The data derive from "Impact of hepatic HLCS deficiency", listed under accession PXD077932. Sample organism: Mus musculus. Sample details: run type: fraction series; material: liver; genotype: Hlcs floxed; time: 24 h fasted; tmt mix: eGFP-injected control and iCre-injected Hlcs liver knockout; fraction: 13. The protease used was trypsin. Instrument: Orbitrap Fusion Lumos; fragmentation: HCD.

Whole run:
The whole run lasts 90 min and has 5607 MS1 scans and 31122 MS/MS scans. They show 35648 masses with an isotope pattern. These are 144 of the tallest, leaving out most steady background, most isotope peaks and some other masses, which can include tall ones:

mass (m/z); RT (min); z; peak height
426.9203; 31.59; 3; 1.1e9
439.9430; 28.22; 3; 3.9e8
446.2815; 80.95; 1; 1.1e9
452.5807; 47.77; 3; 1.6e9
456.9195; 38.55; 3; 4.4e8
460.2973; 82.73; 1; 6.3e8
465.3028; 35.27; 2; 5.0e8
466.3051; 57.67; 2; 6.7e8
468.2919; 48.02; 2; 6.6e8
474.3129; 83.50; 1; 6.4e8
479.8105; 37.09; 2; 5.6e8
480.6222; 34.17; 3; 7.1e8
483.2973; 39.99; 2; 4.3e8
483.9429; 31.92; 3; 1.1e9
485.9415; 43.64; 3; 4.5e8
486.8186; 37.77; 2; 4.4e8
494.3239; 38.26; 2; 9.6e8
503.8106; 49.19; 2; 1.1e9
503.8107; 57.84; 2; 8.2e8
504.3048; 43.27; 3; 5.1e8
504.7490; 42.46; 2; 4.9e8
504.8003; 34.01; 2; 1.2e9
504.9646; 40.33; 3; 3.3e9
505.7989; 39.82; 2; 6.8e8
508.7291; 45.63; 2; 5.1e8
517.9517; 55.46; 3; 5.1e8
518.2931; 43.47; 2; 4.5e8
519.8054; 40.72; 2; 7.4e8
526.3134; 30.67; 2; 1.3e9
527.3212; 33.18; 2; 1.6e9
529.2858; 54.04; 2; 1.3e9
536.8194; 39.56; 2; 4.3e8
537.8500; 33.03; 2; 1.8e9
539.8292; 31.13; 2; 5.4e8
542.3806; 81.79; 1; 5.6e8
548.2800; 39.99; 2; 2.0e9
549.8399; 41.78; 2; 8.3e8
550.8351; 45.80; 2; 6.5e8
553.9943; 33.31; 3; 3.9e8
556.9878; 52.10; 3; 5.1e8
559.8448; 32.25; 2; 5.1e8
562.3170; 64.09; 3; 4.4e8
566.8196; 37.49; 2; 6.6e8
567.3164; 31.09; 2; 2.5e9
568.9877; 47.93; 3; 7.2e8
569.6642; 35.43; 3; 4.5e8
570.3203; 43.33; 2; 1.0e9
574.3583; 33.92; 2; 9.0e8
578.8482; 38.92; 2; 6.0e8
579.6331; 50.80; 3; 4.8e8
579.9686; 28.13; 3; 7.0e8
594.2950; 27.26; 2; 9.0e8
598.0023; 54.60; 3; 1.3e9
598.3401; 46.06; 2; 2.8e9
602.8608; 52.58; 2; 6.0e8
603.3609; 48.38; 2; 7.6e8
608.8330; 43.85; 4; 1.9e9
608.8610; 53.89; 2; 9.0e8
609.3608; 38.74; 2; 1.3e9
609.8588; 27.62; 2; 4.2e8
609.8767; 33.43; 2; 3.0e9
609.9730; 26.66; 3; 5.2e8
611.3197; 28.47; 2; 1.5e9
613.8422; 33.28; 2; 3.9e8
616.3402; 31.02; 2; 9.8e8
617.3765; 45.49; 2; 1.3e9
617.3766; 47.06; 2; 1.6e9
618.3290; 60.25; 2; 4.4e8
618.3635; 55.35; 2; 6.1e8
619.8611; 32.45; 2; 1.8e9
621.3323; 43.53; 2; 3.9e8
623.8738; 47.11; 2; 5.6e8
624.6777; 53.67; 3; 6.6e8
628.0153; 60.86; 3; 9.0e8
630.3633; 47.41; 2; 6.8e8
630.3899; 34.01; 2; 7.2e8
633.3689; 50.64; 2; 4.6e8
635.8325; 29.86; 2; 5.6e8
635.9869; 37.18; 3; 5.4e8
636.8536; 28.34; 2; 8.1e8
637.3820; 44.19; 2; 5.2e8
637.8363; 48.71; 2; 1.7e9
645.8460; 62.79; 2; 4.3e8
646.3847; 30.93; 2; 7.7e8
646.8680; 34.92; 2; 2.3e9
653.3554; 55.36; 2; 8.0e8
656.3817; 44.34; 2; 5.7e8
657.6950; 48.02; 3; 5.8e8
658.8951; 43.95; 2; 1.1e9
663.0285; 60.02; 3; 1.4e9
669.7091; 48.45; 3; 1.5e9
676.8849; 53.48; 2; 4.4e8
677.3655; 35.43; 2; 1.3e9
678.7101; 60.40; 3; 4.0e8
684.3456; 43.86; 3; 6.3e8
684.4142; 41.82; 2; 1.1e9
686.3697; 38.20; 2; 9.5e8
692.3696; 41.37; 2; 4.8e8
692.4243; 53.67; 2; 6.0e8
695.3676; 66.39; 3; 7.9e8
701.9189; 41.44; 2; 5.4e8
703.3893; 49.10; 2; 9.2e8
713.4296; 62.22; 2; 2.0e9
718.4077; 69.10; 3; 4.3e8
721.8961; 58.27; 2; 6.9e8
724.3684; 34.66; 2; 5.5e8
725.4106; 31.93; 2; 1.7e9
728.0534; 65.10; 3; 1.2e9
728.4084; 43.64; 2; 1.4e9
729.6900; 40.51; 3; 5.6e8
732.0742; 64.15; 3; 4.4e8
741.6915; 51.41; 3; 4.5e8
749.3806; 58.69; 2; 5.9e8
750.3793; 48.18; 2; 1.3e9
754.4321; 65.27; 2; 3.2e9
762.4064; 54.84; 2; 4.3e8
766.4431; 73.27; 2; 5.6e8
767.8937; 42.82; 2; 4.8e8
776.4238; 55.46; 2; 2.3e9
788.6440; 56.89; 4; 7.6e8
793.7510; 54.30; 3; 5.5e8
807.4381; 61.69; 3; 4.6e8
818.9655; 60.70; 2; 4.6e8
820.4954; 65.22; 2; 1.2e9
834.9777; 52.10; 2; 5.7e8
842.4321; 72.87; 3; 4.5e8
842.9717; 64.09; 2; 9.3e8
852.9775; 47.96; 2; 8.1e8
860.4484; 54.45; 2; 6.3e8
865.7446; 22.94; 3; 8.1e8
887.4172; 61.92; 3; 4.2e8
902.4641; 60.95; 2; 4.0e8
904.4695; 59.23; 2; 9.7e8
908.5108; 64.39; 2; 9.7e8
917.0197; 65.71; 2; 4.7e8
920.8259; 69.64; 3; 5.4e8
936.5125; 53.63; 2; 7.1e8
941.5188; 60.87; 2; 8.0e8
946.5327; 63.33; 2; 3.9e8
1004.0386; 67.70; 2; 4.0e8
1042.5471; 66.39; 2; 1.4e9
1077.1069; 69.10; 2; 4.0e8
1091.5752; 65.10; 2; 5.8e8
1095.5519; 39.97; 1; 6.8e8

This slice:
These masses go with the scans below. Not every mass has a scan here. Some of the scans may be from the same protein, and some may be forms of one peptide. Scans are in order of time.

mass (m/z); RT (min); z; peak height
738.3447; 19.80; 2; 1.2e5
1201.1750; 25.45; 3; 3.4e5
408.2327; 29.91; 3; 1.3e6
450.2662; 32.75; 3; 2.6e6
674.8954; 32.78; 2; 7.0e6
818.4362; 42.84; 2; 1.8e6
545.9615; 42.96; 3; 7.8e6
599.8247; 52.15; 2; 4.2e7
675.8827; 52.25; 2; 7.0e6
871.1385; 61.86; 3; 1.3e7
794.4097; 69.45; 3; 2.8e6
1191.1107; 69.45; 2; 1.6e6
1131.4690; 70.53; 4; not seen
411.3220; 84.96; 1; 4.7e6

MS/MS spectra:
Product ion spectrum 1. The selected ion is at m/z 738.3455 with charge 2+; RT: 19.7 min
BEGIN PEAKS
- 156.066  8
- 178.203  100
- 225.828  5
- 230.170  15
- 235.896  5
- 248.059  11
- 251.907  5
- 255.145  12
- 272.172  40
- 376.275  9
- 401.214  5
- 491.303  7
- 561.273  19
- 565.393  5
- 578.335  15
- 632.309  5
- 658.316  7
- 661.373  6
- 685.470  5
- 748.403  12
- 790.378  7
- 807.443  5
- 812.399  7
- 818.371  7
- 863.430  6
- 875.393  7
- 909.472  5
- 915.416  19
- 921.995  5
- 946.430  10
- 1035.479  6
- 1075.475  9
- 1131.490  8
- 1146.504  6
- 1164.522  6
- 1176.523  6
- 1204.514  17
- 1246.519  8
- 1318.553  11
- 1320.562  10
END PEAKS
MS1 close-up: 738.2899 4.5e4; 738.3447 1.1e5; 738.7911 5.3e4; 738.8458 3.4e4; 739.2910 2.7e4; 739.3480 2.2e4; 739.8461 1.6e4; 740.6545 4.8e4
Matched peaks: y(2) (272.172); y(3) (401.214); y(6) (658.316); y(9) (915.416); y(11) (1131.490); b(3) (561.273); b(4) (632.309); b(6) (818.371); b(7) (875.393); b(8) (946.430); b(9) (1075.475); b(10) (1204.514); y(2)-NH3 (255.145); a(6) (790.378); a(10) (1176.523); whole tag (230.170)
Possible peptides: {"[TMT6plex]-DTDAGEGAEEPR": "99%"}
From: Nuclear factor NF-kappa-B p100 subunit (Nfkb2, Q9WTK5)

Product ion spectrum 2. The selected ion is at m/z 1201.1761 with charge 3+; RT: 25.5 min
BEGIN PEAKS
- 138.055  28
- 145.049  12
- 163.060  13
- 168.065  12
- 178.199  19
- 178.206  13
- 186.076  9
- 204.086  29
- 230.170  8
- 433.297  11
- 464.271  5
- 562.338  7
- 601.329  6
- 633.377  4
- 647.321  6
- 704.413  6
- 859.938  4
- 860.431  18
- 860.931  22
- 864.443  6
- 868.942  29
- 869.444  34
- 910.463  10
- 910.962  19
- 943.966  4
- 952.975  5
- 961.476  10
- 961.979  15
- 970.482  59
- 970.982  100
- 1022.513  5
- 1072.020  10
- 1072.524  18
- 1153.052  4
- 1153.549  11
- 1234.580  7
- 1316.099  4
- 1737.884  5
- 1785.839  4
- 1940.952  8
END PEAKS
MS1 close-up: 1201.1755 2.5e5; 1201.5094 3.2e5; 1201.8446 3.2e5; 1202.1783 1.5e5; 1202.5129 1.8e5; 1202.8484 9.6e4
Matched peaks: y(2) (433.297); y(3) (562.338); y(4) (633.377); y(5) (704.413); y(6) (864.443); y(8) (1022.513); b(2) (464.271); b(3) (601.329); oxonium HexNAc fragment (138.055); oxonium HexNAc-2H2O (168.065); oxonium HexNAc-H2O (186.076); oxonium HexNAc (204.086); Y1+++ (647.321); Y0++ (868.942); Y1++ (970.482); Y2++ (1072.020); Y3++ (1153.052); whole tag (230.170); Y0++ 13C (869.444); Y1++ 13C (970.982); Y2++ 13C (1072.524); Y3++ 13C (1153.549)
Possible peptides: {"[TMT6plex]-FSHN[Glycan:HexNAc2Hex9]GTC[Carbamidomethyl]AAEGK[TMT6plex]": "90%"}
From: Complement factor I (Cfi, Q61129)

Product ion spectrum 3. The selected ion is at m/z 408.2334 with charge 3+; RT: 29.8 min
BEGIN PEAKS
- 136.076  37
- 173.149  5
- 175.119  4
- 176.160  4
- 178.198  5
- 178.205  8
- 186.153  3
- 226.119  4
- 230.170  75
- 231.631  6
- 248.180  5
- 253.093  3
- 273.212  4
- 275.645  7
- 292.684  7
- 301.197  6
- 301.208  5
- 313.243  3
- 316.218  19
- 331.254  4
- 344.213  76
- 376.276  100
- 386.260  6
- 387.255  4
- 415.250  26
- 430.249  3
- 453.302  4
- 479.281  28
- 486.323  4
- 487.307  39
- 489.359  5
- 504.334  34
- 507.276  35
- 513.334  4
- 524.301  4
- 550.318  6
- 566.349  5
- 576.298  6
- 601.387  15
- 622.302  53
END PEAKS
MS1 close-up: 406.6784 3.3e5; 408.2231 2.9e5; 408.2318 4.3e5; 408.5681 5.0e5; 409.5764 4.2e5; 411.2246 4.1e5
Matched peaks: y(1) (376.276); y(2) (489.359); b(1) (301.208); b(2) (415.250); a(1) (273.212); a(2) (387.255); whole tag (230.170)
Possible peptides: {"[TMT6plex]-ANM[Oxidation]DGLK[TMT6plex]": "95%"}
From: Signal recognition particle 14 kDa protein (Srp14, P16254)

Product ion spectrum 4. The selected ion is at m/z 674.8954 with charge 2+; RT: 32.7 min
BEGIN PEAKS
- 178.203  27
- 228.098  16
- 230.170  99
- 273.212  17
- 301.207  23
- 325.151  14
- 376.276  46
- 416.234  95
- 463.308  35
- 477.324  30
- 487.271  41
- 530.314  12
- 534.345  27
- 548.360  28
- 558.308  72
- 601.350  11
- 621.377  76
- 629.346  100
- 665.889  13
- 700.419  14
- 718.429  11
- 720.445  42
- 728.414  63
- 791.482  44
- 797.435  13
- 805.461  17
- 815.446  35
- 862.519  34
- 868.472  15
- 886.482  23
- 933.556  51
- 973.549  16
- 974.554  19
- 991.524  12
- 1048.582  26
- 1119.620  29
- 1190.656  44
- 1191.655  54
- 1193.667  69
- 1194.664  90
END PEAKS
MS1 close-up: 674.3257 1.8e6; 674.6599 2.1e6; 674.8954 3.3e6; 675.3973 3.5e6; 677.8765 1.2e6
Matched peaks: y(1) (376.276); y(2) (463.308); y(3) (534.345); y(4) (621.377); y(5) (720.445); y(6) (791.482); y(7) (862.519); y(8) (933.556); y(9) (1048.582); b(1) (301.207); b(2) (416.234); b(3) (487.271); b(4) (558.308); b(5) (629.346); b(6) (728.414); b(7) (815.446); b(8) (886.482); b(7)-H2O (797.435); b(8)-H2O (868.472); a(1) (273.212); a(4) (530.314); a(5) (601.350); a(6) (700.419); prec-H2O++ (665.889); whole tag (230.170)
Possible peptides: {"[TMT6plex]-ADAAAVSASK[TMT6plex]": "99%"}
From: Isoform 2 of Deoxyuridine 5'-triphosphate nucleotidohydrolase (Dut, Q9CQ43-2)

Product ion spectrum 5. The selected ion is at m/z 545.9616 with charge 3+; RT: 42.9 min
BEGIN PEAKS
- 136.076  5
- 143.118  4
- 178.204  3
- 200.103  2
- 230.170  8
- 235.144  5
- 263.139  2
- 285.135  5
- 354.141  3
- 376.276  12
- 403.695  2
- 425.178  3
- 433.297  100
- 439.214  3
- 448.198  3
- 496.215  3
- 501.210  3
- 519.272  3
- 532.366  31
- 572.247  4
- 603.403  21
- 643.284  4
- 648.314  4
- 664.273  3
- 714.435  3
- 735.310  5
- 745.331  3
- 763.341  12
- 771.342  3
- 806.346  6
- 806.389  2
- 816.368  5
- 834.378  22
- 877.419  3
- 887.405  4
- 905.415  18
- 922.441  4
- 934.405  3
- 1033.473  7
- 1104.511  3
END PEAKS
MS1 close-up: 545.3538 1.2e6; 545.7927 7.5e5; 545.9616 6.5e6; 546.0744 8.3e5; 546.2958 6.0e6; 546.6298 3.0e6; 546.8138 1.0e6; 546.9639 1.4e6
Matched peaks: y(1) (376.276); y(2) (433.297); y(3) (532.366); y(4) (603.403); b(2) (263.139); b(5) (648.314); b(6) (763.341); b(7) (834.378); b(8) (905.415); b(9) (1033.473); b(10) (1104.511); y(5)-NH3 (714.435); b(6)-H2O (745.331); b(7)-H2O (816.368); b(8)-H2O (887.405); a(2) (235.144); a(7) (806.389); a(8) (877.419); int(AQ) (200.103); int(FH) (285.135); int(HTD) (354.141); int(HTDA) (425.178); int(YFH) (448.198); int(FHTD) (501.210); immonium Y (136.076); whole tag (230.170)
Possible peptides: {"VYFHTDAAQAVGK[TMT6plex]": "99%"}
From: Cysteine desulfurase (Nfs1, Q9Z1J3)

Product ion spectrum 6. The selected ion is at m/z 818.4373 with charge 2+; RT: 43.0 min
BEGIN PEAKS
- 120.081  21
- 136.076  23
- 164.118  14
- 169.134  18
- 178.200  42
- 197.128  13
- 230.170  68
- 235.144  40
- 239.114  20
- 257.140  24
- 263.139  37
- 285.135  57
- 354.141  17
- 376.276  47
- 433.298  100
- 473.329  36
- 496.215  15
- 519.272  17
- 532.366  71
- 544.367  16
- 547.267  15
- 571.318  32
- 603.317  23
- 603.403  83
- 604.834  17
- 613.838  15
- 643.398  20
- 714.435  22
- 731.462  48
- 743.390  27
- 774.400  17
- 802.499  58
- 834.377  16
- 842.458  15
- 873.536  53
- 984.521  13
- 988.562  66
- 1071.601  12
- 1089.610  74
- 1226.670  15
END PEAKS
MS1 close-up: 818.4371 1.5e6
Same neutral mass as scan 5, in a different charge state and at about the same time. The peaks in common include that scan's b(2), b(7), y(1), y(2), y(3) and y(4).
Matched peaks: y(1) (376.276); y(2) (433.298); y(3) (532.366); y(4) (603.403); y(5) (731.462); y(6) (802.499); y(7) (873.536); y(8) (988.562); y(9) (1089.610); y(10) (1226.670); y(10)++ (613.838); b(2) (263.139); b(4) (547.267); b(7) (834.377); y(5)-NH3 (714.435); y(9)-H2O (1071.601); y(10)-H2O++ (604.834); a(2) (235.144); a(4) (519.272); int(HT) (239.114); int(FH-CO) (257.140); int(FH) (285.135); int(HTD) (354.141); immonium F (120.081); immonium Y (136.076); whole tag (230.170)
Possible peptides: {"VYFHTDAAQAVGK[TMT6plex]": "99%"}
From: Cysteine desulfurase (Nfs1, Q9Z1J3)

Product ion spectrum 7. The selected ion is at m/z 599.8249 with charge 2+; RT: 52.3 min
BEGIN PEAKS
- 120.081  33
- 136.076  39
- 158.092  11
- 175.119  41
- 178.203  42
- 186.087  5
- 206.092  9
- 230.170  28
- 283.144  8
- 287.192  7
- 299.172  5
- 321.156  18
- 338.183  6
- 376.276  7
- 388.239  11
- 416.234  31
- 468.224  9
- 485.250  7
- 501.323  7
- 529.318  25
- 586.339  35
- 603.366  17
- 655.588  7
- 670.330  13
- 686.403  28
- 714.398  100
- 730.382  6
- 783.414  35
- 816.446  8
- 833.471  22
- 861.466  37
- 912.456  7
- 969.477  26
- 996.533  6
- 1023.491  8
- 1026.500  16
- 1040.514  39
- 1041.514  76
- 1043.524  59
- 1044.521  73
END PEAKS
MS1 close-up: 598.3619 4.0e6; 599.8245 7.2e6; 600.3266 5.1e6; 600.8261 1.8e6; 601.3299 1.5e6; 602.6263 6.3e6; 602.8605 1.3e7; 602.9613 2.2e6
Matched peaks: y(1) (175.119); y(2) (338.183); y(3) (485.250); y(5) (670.330); y(6) (783.414); y(7) (912.456); b(1) (287.192); b(2) (416.234); b(3) (529.318); b(4) (586.339); b(5) (714.398); b(6) (861.466); y(1)-NH3 (158.092); y(2)-NH3 (321.156); y(3)-NH3 (468.224); a(2) (388.239); a(3) (501.323); a(5) (686.403); a(6) (833.471); int(GQ) (186.087); int(LGQ) (299.172); immonium F (120.081); immonium Y (136.076); whole tag (230.170)
Possible peptides: {"[TMT6plex]-GELGQFYR": "99%"}
From: Inter alpha-trypsin inhibitor, heavy chain 4 (Itih4, A6X935)

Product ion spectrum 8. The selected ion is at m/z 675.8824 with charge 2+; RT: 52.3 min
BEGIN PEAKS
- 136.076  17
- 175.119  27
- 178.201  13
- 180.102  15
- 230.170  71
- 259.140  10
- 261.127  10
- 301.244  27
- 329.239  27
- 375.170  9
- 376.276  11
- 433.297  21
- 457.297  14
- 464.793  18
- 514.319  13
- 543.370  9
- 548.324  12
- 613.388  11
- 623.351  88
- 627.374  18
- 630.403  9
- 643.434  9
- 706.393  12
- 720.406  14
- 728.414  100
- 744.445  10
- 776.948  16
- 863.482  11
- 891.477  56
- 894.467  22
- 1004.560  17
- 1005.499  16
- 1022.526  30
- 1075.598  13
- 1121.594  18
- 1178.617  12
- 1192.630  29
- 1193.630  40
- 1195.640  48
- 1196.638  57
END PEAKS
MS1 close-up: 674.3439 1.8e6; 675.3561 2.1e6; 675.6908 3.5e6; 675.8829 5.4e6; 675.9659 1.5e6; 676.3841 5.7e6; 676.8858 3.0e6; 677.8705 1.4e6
Matched peaks: y(1) (175.119); y(5) (623.351); y(8) (894.467); y(9) (1022.526); b(1) (329.239); b(2) (457.297); b(3) (514.319); b(4) (613.388); b(5) (728.414); b(6) (891.477); b(7) (1004.560); b(8) (1075.598); y(2)-NH3 (259.140); y(9)-NH3 (1005.499); a(1) (301.244); a(6) (863.482); immonium Y (136.076); whole tag (230.170)
Possible peptides: {"[TMT6plex]-VQGVDYLATR": "99%"}
From: Inter alpha-trypsin inhibitor, heavy chain 4 (Itih4, A6X935)

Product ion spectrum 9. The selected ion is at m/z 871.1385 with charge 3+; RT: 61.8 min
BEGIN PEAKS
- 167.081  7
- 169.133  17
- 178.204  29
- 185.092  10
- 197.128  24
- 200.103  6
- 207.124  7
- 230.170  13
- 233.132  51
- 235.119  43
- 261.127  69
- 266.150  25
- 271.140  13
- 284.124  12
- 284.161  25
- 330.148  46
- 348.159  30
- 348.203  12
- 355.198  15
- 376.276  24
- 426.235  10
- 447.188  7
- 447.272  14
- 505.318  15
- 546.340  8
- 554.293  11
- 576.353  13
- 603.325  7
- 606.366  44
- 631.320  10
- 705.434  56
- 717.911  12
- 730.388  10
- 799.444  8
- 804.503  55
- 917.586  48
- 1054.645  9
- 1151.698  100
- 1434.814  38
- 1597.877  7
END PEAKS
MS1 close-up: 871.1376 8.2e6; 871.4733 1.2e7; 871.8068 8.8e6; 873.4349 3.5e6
Matched peaks: y(1) (376.276); y(2) (505.318); y(3) (606.366); y(4) (705.434); y(5) (804.503); y(6) (917.586); y(7) (1054.645); y(8) (1151.698); y(8)++ (576.353); y(11) (1434.814); y(11)++ (717.911); y(12) (1597.877); y(12)++ (799.444); b(2) (261.127); b(3) (348.159); b(2)-CH4SO (197.128); b(3)-CH4SO (284.161); b(3)-H2O (330.148); a(2) (233.132); int(PS-H2O) (167.081); int(PS) (185.092); int(AQ) (200.103); int(PH-CO) (207.124); int(PH) (235.119); int(AAQ) (271.140); int(PAD) (284.124); int(PHL) (348.203); int(PSVA) (355.198); int(PSVAA) (426.235); int(YPAD) (447.188); int(PHLV) (447.272); int(PHLVV) (546.340); int(PSVAAQ) (554.293); int(PADPHL) (631.320); whole tag (230.170)
Possible peptides: {"M[Oxidation]LSLPSVAAQYPADPHLVVTEK[TMT6plex]": "99%"}
From: Inter alpha-trypsin inhibitor, heavy chain 4 (Itih4, A6X935)

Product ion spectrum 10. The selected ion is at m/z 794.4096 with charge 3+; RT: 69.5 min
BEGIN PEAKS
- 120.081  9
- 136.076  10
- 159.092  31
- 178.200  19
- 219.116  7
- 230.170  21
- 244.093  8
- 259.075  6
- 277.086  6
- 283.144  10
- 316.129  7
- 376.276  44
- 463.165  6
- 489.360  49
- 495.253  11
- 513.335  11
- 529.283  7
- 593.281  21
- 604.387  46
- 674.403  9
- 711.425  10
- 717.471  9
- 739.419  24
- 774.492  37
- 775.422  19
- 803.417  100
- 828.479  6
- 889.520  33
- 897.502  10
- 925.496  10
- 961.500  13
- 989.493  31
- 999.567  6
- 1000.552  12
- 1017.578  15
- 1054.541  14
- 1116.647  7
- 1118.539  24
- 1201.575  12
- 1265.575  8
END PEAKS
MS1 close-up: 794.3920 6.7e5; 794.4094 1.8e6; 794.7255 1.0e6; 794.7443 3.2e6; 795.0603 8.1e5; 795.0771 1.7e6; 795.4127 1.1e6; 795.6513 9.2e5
Matched peaks: y(1) (376.276); y(2) (489.360); y(3) (604.387); y(4) (717.471); y(5) (774.492); y(6) (889.520); y(7) (1017.578); y(8) (1116.647); b(3) (593.281); b(5) (803.417); b(6) (989.493); b(7) (1118.539); b(8) (1265.575); y(7)-H2O (999.567); y(7)-NH3 (1000.552); b(3)-CH4SO (529.283); b(5)-CH4SO (739.419); b(6)-CH4SO (925.496); b(7)-CH4SO (1054.541); b(8)-CH4SO (1201.575); a(5) (775.422); a(6) (961.500); int(QD) (244.093); int(EM[Oxidation]-H2O) (259.075); int(EM[Oxidation]) (277.086); int(WE) (316.129); int(WEM[Oxidation]) (463.165); immonium W (159.092); whole tag (230.170)
Possible peptides: {"[TMT6plex]-EM[Oxidation]SPLWEM[Oxidation]VQDGIDLK[TMT6plex]": "99%"}
From: Cysteine desulfurase (Nfs1, Q9Z1J3)

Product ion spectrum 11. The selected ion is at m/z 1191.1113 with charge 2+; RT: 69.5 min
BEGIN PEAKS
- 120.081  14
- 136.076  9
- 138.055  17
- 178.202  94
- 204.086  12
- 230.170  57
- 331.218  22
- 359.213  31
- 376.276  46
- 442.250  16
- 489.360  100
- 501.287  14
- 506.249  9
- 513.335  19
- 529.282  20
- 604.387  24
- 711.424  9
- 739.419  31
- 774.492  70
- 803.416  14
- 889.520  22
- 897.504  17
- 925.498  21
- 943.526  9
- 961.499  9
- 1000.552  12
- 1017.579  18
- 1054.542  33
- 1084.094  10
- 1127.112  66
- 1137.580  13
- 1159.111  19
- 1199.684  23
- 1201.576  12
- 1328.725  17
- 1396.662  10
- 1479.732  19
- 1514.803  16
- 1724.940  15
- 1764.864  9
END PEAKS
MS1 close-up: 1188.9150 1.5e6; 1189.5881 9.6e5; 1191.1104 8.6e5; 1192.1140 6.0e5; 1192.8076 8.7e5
The same neutral mass as scan 10, at another charge and at about the same time. The peaks in common include that scan's b(5), y(1), y(2), y(3), y(5), y(6) and y(7).
Matched peaks: y(1) (376.276); y(2) (489.360); y(3) (604.387); y(5) (774.492); y(6) (889.520); y(7) (1017.579); b(1) (359.213); b(2) (506.249); b(5) (803.416); y(7)-NH3 (1000.552); y(9)-CH4SO (1199.684); y(10)-CH4SO (1328.725); y(11)-CH4SO (1514.803); y(13)-CH4SO (1724.940); b(2)-CH4SO (442.250); b(3)-CH4SO (529.282); b(5)-CH4SO (739.419); b(6)-CH4SO (925.498); b(7)-CH4SO (1054.542); b(8)-CH4SO (1201.576); a(1) (331.218); prec-CH4SO++ (1159.111); whole tag (230.170)
Possible peptides: {"[TMT6plex]-EM[Oxidation]SPLWEM[Oxidation]VQDGIDLK[TMT6plex]": "99%"}
From: Cysteine desulfurase (Nfs1, Q9Z1J3)

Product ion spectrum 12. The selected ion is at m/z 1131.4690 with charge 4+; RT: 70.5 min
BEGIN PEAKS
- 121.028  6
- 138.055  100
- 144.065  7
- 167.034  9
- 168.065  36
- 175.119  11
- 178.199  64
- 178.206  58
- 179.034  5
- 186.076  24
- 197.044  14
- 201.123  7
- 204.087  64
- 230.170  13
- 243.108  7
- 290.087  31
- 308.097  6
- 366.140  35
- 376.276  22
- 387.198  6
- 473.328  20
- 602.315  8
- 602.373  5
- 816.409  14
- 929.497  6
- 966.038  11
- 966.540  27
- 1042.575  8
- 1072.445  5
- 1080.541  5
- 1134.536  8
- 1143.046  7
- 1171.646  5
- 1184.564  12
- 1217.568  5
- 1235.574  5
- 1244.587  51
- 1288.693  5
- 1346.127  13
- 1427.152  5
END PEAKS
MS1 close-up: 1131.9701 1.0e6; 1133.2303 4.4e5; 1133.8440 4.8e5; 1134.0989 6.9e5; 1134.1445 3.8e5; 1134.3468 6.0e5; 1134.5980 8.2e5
Matched peaks: y(1) (175.119); y(3) (387.198); y(8) (1072.445); b(3) (602.315); b(5) (816.409); b(6) (929.497); b(7) (1042.575); oxonium HexNAc fragment (138.055); oxonium HexNAc fragment (144.065); oxonium HexNAc-2H2O (168.065); oxonium HexNAc-H2O (186.076); oxonium HexNAc (204.087); oxonium NeuGc-H2O (290.087); oxonium NeuGc (308.097); oxonium HexHexNAc (366.140); Y0++ (1143.046); Y1++ (1244.587); Y2++ (1346.127); Y3++ (1427.152); whole tag (230.170)
Possible peptides: {"[TMT6plex]-WGEVDLIGN[Glycan:HexNAc4Hex5NeuGc2]C[Carbamidomethyl]SQFYPDR via the M+1 peak": "90%"}
From: Complement factor I (Cfi, Q61129)

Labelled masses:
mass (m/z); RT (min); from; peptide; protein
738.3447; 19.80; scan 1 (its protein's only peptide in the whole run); [TMT6plex]-DTDAGEGAEEPR; Nfkb2 (rests on one peptide)
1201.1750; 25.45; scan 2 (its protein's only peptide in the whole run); [TMT6plex]-FSHN[Glycan:HexNAc2Hex9]GTC[Carbamidomethyl]AAEGK[TMT6plex]; Cfi (rests on one peptide)
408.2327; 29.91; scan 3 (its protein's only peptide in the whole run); [TMT6plex]-ANM[Oxidation]DGLK[TMT6plex]; Srp14 (rests on one peptide)
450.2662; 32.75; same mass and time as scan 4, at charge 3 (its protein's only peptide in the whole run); [TMT6plex]-ADAAAVSASK[TMT6plex]; Dut (rests on one peptide)
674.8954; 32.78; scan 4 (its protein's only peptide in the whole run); [TMT6plex]-ADAAAVSASK[TMT6plex]; Dut (rests on one peptide)
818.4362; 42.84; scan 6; VYFHTDAAQAVGK[TMT6plex]; Nfs1
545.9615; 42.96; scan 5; VYFHTDAAQAVGK[TMT6plex]; Nfs1
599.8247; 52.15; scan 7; [TMT6plex]-GELGQFYR; Itih4
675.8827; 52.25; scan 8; [TMT6plex]-VQGVDYLATR; Itih4
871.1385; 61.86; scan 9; M[Oxidation]LSLPSVAAQYPADPHLVVTEK[TMT6plex]; Itih4
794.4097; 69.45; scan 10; [TMT6plex]-EM[Oxidation]SPLWEM[Oxidation]VQDGIDLK[TMT6plex]; Nfs1
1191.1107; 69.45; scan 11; [TMT6plex]-EM[Oxidation]SPLWEM[Oxidation]VQDGIDLK[TMT6plex]; Nfs1
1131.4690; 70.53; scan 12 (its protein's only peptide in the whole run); [TMT6plex]-WGEVDLIGN[Glycan:HexNAc4Hex5NeuGc2]C[Carbamidomethyl]SQFYPDR via the M+1 peak; Cfi (rests on one peptide)
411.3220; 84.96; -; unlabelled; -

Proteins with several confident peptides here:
- Scans 2 and 12: 2 peptides of Complement factor I (Cfi, Q61129). These scans cover residues 103-114 and 506-522 of its 603 residues.
- Scans 5, 6, 10 and 11: 2 peptides of Cysteine desulfurase (Nfs1, Q9Z1J3). These scans cover residues 229-241 and 437-452 of its 459 residues.
- Scans 7, 8 and 9: 3 peptides of Inter alpha-trypsin inhibitor, heavy chain 4 (Itih4, A6X935). These scans cover residues 706-727, 885-892 and 911-920 of its 942 residues.